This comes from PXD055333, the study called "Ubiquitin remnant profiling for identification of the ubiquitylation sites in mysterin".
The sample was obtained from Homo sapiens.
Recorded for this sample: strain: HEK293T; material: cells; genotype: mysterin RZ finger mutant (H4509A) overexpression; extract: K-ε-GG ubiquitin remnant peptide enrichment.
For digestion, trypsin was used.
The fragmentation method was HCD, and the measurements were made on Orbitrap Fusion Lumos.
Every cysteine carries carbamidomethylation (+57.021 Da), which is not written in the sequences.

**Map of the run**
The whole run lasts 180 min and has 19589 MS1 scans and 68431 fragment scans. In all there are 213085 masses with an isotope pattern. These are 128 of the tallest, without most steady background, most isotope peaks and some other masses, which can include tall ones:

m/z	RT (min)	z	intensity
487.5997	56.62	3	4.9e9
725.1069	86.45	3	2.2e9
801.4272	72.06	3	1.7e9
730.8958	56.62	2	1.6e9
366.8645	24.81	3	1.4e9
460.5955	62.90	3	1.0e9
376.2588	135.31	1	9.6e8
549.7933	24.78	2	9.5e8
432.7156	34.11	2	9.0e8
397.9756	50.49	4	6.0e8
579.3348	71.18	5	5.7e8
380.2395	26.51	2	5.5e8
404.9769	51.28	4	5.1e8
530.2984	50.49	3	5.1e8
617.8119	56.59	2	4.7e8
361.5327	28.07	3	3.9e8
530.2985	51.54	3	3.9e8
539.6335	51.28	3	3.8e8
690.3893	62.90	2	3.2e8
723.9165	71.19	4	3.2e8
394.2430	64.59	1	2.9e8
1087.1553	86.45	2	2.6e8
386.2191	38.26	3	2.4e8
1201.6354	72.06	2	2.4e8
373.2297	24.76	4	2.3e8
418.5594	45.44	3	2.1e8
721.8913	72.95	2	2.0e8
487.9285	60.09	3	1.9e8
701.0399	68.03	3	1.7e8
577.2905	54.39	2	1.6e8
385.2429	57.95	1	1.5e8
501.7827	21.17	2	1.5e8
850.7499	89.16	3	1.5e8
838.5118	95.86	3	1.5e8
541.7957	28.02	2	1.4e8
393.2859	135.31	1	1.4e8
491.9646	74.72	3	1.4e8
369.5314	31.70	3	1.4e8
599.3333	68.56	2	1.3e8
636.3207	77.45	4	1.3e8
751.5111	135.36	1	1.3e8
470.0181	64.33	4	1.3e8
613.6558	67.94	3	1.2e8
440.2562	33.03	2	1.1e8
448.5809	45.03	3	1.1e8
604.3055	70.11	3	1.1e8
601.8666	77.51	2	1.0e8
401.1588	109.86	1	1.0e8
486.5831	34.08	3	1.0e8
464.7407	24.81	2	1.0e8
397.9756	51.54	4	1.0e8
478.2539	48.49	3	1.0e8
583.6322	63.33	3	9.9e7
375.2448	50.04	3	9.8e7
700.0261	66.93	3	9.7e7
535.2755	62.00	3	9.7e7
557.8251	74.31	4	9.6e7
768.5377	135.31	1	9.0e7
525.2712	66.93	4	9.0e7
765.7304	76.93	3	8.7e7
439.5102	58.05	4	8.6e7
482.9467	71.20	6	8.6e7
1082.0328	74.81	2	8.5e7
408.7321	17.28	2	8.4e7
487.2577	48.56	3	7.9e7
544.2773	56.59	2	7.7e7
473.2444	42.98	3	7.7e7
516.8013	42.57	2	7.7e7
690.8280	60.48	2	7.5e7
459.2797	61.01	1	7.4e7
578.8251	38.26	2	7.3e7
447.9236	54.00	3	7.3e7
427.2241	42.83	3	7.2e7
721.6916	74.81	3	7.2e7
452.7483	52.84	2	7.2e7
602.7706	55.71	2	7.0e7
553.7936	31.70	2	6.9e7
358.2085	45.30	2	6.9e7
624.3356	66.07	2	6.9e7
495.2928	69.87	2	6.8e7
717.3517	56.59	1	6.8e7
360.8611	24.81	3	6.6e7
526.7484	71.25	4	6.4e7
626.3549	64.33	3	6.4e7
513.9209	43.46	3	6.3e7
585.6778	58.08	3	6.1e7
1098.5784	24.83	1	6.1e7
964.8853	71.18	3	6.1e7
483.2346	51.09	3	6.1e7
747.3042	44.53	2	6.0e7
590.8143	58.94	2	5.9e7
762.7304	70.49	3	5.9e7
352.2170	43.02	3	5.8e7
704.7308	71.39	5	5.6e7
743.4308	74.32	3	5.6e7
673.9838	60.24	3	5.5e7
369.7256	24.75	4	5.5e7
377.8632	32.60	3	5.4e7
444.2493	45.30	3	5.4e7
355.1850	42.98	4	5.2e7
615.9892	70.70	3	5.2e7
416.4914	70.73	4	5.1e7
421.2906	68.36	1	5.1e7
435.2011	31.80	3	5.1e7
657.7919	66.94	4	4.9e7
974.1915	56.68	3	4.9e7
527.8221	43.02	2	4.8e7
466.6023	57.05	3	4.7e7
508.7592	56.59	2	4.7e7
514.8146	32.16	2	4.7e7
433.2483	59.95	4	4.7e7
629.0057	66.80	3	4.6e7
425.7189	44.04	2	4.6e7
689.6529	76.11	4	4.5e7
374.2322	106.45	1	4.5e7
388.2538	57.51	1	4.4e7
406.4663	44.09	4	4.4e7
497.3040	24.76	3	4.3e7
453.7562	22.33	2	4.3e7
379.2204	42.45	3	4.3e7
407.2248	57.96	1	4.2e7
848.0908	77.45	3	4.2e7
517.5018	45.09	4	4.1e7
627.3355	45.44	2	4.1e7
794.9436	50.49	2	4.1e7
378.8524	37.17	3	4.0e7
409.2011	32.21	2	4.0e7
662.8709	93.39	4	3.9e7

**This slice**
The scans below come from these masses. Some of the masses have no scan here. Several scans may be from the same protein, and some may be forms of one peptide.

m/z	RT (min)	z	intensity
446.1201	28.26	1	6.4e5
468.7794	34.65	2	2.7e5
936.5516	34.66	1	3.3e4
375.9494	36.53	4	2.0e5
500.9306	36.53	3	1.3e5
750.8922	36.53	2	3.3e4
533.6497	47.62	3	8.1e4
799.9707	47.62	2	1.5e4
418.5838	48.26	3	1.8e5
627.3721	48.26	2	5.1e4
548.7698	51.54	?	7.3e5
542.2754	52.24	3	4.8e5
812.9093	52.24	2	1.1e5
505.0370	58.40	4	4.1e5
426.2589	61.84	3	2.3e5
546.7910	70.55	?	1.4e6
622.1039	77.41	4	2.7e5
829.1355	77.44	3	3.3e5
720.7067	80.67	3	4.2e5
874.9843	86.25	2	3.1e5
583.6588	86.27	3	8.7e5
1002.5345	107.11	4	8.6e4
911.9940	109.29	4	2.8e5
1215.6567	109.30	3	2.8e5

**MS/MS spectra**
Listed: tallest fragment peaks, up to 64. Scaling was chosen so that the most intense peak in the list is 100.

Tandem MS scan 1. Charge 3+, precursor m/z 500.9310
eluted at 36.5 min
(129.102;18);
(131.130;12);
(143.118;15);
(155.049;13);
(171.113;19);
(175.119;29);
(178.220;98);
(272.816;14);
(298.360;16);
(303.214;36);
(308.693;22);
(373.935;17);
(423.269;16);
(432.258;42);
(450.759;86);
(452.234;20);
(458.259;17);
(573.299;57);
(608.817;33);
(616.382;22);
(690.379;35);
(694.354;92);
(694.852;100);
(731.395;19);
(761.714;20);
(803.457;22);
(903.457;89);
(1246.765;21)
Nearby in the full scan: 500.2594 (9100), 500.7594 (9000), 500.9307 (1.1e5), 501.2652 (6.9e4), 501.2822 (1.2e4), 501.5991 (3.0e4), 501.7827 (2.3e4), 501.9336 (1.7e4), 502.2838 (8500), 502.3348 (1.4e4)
Interpretation: IGNAK[GG]GDDALEKR - 0.99
Labelled peaks:
y12²⁺ M+1: 694.852
y12²⁺: 694.354
y8: 903.457
y9²⁺: 573.299
y3: 432.258
y2: 303.214
y10²⁺: 608.817
y1: 175.119
y5: 616.382
y5²⁺: 308.693
y8²⁺: 452.234
y6: 731.395
b2: 171.113
a2: 143.118

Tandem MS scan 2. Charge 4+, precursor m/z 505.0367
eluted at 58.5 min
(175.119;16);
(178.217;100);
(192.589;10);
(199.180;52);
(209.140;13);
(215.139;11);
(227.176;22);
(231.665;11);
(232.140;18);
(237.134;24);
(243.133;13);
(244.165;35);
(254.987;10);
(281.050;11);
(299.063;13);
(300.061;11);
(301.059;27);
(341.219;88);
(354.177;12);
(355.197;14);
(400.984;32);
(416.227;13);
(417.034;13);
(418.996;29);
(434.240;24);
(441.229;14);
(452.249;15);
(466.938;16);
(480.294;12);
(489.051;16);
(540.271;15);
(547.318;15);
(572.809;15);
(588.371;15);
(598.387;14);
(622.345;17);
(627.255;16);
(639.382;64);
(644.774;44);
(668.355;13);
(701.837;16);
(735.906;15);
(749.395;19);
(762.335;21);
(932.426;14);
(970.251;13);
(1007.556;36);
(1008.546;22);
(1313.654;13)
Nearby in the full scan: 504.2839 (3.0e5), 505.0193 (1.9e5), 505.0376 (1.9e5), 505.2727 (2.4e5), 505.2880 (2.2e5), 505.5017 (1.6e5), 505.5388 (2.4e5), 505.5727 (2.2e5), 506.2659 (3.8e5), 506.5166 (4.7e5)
Interpretation: KFGTINIVHPK[GG]LGSYTK - 0.60; alternatively KFGTINIVHPKLGSYTK[GG] - 0.30
Localization is not certain.
Labelled peaks for the first candidate:
y8: 1007.556
b4: 434.240
y10²⁺: 622.345
b5: 547.318
y12²⁺: 735.906
y9²⁺: 572.809
y6: 668.355
b4-H2O: 416.227

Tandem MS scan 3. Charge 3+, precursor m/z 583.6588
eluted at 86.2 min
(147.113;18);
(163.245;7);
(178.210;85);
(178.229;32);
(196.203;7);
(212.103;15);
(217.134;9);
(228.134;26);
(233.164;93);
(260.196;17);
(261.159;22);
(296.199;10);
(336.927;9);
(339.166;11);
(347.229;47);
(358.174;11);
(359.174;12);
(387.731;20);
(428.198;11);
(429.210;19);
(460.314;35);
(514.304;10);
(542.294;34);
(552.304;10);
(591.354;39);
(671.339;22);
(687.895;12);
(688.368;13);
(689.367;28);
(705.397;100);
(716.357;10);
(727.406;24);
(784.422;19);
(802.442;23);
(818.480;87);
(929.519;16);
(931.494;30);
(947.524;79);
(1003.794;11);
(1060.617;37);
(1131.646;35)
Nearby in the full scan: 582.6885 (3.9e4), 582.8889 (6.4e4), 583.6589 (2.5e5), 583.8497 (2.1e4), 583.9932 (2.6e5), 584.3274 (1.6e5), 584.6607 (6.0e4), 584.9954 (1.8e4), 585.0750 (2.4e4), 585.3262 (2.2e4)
Interpretation: FLDK[GG]ALELNMLSLK - 0.99
Labelled peaks:
y6: 705.397
a2: 233.164
y7: 818.480
y8: 947.524
y3: 347.229
y5: 591.354
y9: 1060.617
y10: 1131.646
y4: 460.314
internal LDK[GG]A: 542.294
b7: 931.494
b5: 689.367
internal LN: 228.134
b6: 802.442
b2: 261.159
internal DK[GG]A: 429.210
y1: 147.113
y2: 260.196
y8-H2O: 929.519
y6-NH3: 688.368
internal LNM: 359.174
b3-H2O: 358.174

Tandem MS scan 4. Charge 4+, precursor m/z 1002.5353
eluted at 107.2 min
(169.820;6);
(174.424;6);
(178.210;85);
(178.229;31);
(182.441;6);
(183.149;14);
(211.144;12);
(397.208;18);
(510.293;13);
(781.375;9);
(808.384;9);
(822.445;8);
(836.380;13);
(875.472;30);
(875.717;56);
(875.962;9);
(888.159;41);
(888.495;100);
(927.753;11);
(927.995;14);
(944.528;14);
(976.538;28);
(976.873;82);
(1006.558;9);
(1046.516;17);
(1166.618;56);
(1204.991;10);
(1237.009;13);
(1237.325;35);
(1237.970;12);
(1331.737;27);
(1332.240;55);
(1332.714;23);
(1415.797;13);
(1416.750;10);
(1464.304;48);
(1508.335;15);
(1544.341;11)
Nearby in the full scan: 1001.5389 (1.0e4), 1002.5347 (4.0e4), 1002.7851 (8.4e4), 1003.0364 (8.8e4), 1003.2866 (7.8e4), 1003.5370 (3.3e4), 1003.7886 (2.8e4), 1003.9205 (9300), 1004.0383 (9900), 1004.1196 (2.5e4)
Interpretation: ADIPLPEGEASPPAPPLK[GG]QVLEMQEQLQKLEVELR - 0.60
Labelled peaks:
y21³⁺ M+1: 888.495
y24³⁺ M+1: 976.873
y30³⁺: 1166.618
y21²⁺ M+1: 1332.240
y24²⁺: 1464.304
y21³⁺: 888.159
y24³⁺: 976.538
y21²⁺: 1331.737
b4: 397.208
b5: 510.293
y32⁴⁺: 927.753
y13²⁺: 822.445

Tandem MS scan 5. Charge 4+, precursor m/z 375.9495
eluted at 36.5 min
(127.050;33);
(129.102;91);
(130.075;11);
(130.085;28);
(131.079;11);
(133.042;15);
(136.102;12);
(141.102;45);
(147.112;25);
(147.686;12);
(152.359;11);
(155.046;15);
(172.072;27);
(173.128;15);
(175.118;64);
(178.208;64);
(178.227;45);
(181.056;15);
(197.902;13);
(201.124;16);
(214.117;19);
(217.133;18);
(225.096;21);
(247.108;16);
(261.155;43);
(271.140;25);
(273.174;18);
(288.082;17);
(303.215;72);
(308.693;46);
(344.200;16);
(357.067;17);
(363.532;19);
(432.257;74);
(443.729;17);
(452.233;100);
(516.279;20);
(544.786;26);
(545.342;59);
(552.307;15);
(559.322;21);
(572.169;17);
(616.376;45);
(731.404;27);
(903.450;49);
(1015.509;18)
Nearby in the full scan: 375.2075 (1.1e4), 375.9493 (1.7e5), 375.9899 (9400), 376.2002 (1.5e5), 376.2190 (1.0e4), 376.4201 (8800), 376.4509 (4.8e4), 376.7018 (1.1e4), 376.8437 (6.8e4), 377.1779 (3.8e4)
Same neutral mass as scan 1, at another charge and at about the same time. Shared peaks include scan 1's y1, y2, y3, y5, y5²⁺, y6, y8 and y8²⁺.
Interpretation: IGNAK[GG]GDDALEKR - 0.99
Labelled peaks:
y8²⁺: 452.233
y3: 432.257
y2: 303.215
y1: 175.118
y4: 545.342
y8: 903.450
y5²⁺: 308.693
y5: 616.376
y6: 731.404
y4²⁺: 273.174
internal GDD: 288.082

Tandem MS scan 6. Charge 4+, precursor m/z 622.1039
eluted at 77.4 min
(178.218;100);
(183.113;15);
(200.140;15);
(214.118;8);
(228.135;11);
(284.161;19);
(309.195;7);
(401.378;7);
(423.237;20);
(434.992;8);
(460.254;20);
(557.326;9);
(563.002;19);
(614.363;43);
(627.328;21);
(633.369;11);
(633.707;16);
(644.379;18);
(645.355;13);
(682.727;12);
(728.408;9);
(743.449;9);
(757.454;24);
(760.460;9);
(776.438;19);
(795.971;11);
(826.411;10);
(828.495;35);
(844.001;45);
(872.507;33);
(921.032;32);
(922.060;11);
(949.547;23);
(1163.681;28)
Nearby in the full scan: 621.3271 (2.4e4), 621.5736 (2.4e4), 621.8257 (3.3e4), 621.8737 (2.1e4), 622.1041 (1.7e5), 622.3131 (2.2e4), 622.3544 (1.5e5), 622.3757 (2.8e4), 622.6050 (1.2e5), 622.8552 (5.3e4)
Interpretation: QVVNFGPGPAK[GG]LPHSVLLEIQK - 0.85
Labelled peaks:
y14²⁺: 844.001
y16³⁺: 614.363
y15²⁺: 872.507
y16²⁺: 921.032
y10: 1163.681
y17²⁺: 949.547
b6-H2O: 627.328
internal VVNF: 460.254
b4-H2O: 423.237
y14³⁺: 563.002
y17³⁺ M+1: 633.707
a2: 200.140
b2: 228.135
y17³⁺: 633.369
internal VN: 214.118
b3-H2O: 309.195

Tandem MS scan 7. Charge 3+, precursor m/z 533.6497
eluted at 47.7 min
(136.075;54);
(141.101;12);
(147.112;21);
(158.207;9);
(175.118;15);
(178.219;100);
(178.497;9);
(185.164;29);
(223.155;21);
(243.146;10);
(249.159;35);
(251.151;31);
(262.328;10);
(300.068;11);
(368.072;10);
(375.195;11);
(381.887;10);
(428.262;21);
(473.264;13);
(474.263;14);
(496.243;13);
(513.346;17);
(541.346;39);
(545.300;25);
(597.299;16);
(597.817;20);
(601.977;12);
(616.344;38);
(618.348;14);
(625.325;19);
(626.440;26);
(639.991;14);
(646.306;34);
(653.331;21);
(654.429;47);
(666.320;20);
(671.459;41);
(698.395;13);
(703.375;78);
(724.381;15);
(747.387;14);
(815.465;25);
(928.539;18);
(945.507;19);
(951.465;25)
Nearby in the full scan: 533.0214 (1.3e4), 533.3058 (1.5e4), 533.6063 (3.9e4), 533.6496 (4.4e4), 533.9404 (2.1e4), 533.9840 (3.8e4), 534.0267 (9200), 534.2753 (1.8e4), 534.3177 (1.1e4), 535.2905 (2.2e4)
Interpretation: RTVALIK[GG]SAAVAER - 0.99
Labelled peaks:
y7: 703.375
b6: 654.429
b5: 541.346
y6: 616.344
y5: 545.300
b4: 428.262
y8: 945.507
y1: 175.118
y4: 474.263
y8²⁺: 473.264
y3: 375.195

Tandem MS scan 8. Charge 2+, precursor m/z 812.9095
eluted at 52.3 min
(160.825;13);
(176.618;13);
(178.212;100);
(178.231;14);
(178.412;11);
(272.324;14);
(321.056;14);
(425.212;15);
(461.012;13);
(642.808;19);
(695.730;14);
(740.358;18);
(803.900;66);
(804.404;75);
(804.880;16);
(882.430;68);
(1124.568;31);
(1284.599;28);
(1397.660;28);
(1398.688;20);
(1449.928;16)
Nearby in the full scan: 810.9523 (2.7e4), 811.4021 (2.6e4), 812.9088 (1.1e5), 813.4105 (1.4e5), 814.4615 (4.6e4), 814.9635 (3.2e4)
Interpretation: QVLCK[GG]AAESVYSR - 0.99
Labelled peaks:
precursor-NH3²⁺: 804.404
y8: 882.430
precursor-H2O²⁺: 803.900
y9: 1124.568
y10: 1284.599
y10²⁺: 642.808
y6: 740.358
y3: 425.212

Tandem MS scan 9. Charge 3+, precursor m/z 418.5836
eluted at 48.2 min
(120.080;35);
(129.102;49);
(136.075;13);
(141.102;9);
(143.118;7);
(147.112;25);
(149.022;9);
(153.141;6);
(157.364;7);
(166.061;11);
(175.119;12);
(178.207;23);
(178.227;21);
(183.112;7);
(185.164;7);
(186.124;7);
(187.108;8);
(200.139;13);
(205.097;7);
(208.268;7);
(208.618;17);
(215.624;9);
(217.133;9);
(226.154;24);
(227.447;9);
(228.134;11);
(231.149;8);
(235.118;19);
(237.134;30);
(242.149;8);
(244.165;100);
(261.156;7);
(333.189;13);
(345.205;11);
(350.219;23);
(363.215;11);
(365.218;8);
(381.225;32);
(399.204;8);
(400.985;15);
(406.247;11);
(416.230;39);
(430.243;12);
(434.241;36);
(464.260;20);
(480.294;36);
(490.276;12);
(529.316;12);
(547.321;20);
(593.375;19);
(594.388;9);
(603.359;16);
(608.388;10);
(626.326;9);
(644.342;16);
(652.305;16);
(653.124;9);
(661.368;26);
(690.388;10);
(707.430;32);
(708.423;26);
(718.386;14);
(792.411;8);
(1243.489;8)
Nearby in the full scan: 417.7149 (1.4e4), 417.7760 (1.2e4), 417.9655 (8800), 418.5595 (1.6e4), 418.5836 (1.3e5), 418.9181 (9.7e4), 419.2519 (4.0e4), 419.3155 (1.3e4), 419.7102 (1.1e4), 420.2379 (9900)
Interpretation: KFGTINIVHPK - 0.99
Labelled peaks:
y2: 244.165
y1-H2O: 129.102
b4-H2O: 416.230
y4: 480.294
b4: 434.241
immonium F: 120.080
y3: 381.225
y6: 707.430
internal VH: 237.134
b6: 661.368
y1: 147.112
y2-H2O: 226.154
internal IVH: 350.219
internal NIVH: 464.260
b5: 547.321
y5: 593.375
internal HP: 235.118
b4-H2O²⁺: 208.618
b6-NH3: 644.342
internal IN-CO: 200.139
b3: 333.189
b5-H2O: 529.316
a4: 406.247
y3-H2O: 363.215
internal IN: 228.134
y6-NH3: 690.388
internal FG: 205.097

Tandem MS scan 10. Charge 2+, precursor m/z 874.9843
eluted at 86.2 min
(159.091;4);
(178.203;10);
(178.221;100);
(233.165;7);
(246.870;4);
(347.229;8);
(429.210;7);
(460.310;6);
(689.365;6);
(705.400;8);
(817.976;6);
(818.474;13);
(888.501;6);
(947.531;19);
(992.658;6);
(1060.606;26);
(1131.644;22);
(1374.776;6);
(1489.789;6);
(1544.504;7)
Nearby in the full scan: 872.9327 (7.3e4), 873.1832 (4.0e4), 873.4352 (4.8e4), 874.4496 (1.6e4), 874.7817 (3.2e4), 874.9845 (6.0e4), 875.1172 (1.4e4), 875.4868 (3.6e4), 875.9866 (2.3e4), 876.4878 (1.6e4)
The same neutral mass as scan 3, in a different charge state and at about the same time. Shared peaks include that scan's b5, y3, y4, y6, y7, y8, y9 and y10.
Interpretation: FLDK[GG]ALELNMLSLK - 0.99
Labelled peaks:
y9: 1060.606
y10: 1131.644
y8: 947.531
y7: 818.474
y6: 705.400
y3: 347.229
a2: 233.165
internal DK[GG]A: 429.210
b5: 689.365
b12: 1489.789
y4: 460.310

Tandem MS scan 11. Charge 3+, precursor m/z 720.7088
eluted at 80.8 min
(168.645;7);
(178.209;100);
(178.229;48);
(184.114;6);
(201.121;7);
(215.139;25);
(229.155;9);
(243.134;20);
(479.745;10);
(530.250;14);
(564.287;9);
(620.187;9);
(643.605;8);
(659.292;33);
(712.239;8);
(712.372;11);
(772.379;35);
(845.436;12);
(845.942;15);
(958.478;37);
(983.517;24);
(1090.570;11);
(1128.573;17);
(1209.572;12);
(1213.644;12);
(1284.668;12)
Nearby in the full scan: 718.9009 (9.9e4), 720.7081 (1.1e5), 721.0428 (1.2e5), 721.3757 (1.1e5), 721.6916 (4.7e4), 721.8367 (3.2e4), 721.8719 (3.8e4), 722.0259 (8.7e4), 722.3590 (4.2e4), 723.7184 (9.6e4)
Interpretation: ELLDYK[GG]GVGISVLEMSHR - 0.90
Labelled peaks:
y8: 958.478
y6: 772.379
y5: 659.292
a2: 215.139
b2: 243.134
y10: 1128.573
y14²⁺ M+1: 845.942
y4: 530.250
y12: 1284.668
y14²⁺: 845.436
y8²⁺: 479.745

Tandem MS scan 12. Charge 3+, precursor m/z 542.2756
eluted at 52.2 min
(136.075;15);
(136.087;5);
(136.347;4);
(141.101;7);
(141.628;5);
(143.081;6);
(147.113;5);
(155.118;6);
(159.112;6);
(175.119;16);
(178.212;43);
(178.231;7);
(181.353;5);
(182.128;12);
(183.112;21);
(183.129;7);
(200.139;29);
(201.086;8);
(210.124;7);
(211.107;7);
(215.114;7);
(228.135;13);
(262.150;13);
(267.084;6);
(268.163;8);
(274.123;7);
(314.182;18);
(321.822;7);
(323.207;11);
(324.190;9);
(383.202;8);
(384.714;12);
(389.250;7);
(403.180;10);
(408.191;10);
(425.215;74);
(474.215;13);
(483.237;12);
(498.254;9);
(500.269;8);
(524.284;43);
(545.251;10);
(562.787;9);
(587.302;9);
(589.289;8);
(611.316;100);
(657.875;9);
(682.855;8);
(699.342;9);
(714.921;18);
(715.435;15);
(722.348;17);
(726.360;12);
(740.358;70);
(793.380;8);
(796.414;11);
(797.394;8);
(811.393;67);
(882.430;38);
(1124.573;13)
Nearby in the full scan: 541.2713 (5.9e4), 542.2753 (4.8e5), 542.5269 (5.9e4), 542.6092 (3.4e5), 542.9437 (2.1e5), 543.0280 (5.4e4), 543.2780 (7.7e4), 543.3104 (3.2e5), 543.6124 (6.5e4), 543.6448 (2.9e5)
The same neutral mass as scan 8, at another charge and at about the same time. The peaks in common include that scan's y3, y6, y8 and y9.
Interpretation: QVLCK[GG]AAESVYSR - 0.99
Labelled peaks:
y5: 611.316
y3: 425.215
y6: 740.358
y7: 811.393
y4: 524.284
y8: 882.430
a2: 200.139
internal K[GG]A: 314.182
y6-H2O: 722.348
y1: 175.119
immonium Y: 136.075
y2: 262.150
y9: 1124.573
b2: 228.135
internal CK[GG]A: 474.215
b4-H2O: 483.237
b5-NH3: 726.360
b6-H2O: 796.414
b3-H2O: 323.207
internal CK[GG]AA: 545.251
y3-NH3: 408.191
y11²⁺: 699.342
y9²⁺: 562.787
b3-NH3: 324.190
b6-NH3: 797.394
y7-H2O: 793.380
internal AE: 201.086
internal LC: 274.123
b2-H2O: 210.124
b2-NH3: 211.107
internal AA: 143.081

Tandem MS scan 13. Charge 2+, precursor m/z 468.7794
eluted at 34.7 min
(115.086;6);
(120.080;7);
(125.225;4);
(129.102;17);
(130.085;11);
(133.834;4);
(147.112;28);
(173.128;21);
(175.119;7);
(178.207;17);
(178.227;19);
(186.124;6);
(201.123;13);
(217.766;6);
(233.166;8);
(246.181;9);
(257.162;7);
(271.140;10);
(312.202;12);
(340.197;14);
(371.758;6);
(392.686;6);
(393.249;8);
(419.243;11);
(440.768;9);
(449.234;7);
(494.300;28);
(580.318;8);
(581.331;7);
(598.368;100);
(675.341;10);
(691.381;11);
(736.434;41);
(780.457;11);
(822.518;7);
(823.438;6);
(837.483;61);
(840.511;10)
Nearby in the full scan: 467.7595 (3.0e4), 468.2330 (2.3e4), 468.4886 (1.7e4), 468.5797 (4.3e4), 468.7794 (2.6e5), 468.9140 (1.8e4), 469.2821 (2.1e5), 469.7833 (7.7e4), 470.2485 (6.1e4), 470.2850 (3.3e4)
Interpretation: VTK[GG]TFVK - 0.99
Labelled peaks:
y6: 837.483
y5: 736.434
y1: 147.112
y4: 494.300
a2: 173.128
y1-H2O: 129.102
b2: 201.123
y6²⁺: 419.243
b5: 691.381
y1-NH3: 130.085
y2: 246.181
y3: 393.249
immonium F: 120.080

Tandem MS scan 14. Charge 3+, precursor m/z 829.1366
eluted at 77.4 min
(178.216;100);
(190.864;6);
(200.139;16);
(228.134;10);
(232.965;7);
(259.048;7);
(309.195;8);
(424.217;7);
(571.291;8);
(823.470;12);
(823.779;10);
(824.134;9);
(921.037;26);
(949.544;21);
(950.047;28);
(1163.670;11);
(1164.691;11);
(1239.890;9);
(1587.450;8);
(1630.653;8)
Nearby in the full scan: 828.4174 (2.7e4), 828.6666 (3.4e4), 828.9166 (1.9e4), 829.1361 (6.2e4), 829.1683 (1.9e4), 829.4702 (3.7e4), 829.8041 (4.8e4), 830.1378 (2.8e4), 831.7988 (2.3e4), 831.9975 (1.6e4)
Same neutral mass as scan 6, at another charge and at about the same time. The peaks in common include that scan's b2, y10, y16²⁺ and y17²⁺.
Interpretation: QVVNFGPGPAK[GG]LPHSVLLEIQK - 0.60
Labelled peaks:
y17²⁺ M+1: 950.047
y16²⁺: 921.037
y17²⁺: 949.544
a2: 200.139
precursor-NH3³⁺: 823.470
y10: 1163.670
b2: 228.134
b5-NH3: 571.291
b3-H2O: 309.195
b4-NH3: 424.217

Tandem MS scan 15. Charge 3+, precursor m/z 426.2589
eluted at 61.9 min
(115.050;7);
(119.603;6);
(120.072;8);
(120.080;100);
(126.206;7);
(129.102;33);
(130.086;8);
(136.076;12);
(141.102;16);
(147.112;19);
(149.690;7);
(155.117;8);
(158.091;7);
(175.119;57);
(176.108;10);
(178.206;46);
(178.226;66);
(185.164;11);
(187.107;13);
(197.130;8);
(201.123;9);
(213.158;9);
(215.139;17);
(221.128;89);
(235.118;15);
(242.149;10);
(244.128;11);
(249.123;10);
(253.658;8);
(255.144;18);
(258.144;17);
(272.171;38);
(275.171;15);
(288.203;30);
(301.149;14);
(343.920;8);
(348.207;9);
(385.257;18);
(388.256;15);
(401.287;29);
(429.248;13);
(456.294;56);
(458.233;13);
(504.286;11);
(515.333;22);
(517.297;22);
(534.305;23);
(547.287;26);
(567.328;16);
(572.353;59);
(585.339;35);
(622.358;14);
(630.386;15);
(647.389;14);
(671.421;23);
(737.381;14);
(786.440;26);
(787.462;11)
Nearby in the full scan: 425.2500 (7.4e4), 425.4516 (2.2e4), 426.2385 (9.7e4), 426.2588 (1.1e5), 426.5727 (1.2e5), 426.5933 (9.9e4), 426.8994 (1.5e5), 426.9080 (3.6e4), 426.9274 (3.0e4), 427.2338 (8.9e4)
Interpretation: LPHSVLLEIQK - 0.90
Labelled peaks:
y1-H2O: 129.102
b5: 534.305
y4: 517.297
y1: 147.112
y2-NH3: 258.144
y3: 388.256
y5: 630.386
y2: 275.171
b6: 647.389
b3: 348.207
y1-NH3: 130.086

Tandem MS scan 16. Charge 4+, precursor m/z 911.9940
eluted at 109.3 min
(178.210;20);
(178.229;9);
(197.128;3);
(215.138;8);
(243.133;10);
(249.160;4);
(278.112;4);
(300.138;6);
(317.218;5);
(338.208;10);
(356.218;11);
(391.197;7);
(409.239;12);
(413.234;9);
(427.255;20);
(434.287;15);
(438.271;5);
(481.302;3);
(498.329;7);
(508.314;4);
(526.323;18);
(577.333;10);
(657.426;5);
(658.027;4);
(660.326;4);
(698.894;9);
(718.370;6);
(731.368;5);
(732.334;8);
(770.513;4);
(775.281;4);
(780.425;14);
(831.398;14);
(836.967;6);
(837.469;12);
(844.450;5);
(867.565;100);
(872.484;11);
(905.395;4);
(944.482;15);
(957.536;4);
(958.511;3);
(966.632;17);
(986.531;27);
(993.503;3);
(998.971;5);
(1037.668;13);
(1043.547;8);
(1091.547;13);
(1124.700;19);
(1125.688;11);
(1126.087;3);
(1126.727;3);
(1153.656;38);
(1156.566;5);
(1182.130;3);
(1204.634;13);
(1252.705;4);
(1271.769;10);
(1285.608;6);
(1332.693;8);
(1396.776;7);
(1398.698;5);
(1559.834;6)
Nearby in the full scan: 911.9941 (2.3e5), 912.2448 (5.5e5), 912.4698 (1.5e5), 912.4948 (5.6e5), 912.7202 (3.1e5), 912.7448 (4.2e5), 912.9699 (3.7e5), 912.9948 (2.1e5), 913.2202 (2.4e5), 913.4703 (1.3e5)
Interpretation: ELLAVPDNYK[GG]VIFLQGGGCGQFSAVPLNLIGLK - 0.90
Labelled peaks:
y8: 867.565
b17²⁺: 986.531
b4: 427.255
y11: 1124.700
b5: 526.323
y9: 966.632
y8²⁺: 434.287
internal PDNYK[GG]V: 831.398
y10: 1037.668
b4-H2O: 409.239
b3: 356.218
b2: 243.133
b3-H2O: 338.208
y12: 1271.769
a2: 215.138
internal PDNYK[GG]: 732.334
a5: 498.329
internal PLNL: 438.271
y3: 317.218
y6: 657.426
b5-H2O: 508.314
y7: 770.513
internal NY: 278.112
internal VP: 197.128
y19²⁺: 958.511
Probably mixed in: LYNLDVFQYELYNPMALYGSVPVLLAHNPHR (4+), giving b3 391.197, y6 731.368, y7 844.450, y8 957.536, b8 993.503, y10 1153.656, b9 1156.566, b10 1285.608, y13 1396.776, b11 1398.698, y14 1559.834

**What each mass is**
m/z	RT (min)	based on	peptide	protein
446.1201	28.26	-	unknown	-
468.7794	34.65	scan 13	VTK[GG]TFVK	ATP6V0A2
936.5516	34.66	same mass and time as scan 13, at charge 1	VTK[GG]TFVK	ATP6V0A2
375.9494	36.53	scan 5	IGNAK[GG]GDDALEKR	PSAT1
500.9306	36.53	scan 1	IGNAK[GG]GDDALEKR	PSAT1
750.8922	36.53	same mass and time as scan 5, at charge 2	IGNAK[GG]GDDALEKR	PSAT1
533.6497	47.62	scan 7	RTVALIK[GG]SAAVAER	TRIM47
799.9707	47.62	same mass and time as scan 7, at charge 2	RTVALIK[GG]SAAVAER	TRIM47
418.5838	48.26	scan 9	KFGTINIVHPK	PSAT1
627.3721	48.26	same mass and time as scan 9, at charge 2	KFGTINIVHPK	PSAT1
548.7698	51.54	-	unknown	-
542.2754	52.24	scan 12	QVLCK[GG]AAESVYSR	ATP6V0A2
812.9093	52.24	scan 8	QVLCK[GG]AAESVYSR	ATP6V0A2
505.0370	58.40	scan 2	KFGTINIVHPK[GG]LGSYTK (site uncertain)	PSAT1
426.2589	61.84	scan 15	LPHSVLLEIQK	PSAT1
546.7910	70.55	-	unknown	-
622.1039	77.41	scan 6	QVVNFGPGPAK[GG]LPHSVLLEIQK	PSAT1
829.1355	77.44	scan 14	QVVNFGPGPAK[GG]LPHSVLLEIQK (uncertain)	PSAT1, if the peptide is right
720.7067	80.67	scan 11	ELLDYK[GG]GVGISVLEMSHR	PSAT1
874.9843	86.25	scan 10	FLDK[GG]ALELNMLSLK	PSAT1
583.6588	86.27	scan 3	FLDK[GG]ALELNMLSLK	PSAT1
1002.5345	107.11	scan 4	ADIPLPEGEASPPAPPLK[GG]QVLEMQEQLQKLEVELR (uncertain)	ATP6V0A2, if the peptide is right
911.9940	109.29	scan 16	ELLAVPDNYK[GG]VIFLQGGGCGQFSAVPLNLIGLK	PSAT1
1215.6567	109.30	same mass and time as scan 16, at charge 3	ELLAVPDNYK[GG]VIFLQGGGCGQFSAVPLNLIGLK	PSAT1

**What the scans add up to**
- Scans 1, 2, 3, 5, 6, 9, 10, 11, 15 and 16: 8 peptides of Phosphoserine aminotransferase (PSAT1, Q9Y617). These scans cover residues 6-45, 62-94, 117-133 and 307-333 of its 370 residues. Scan 14 may belong here too.
- Scans 8, 12 and 13: 2 peptides of V-type proton ATPase 116 kDa subunit a 2 (ATP6V0A2, Q9Y487). These scans cover residues 134-140 and 286-298 of its 856 residues. Scan 4 may belong here too.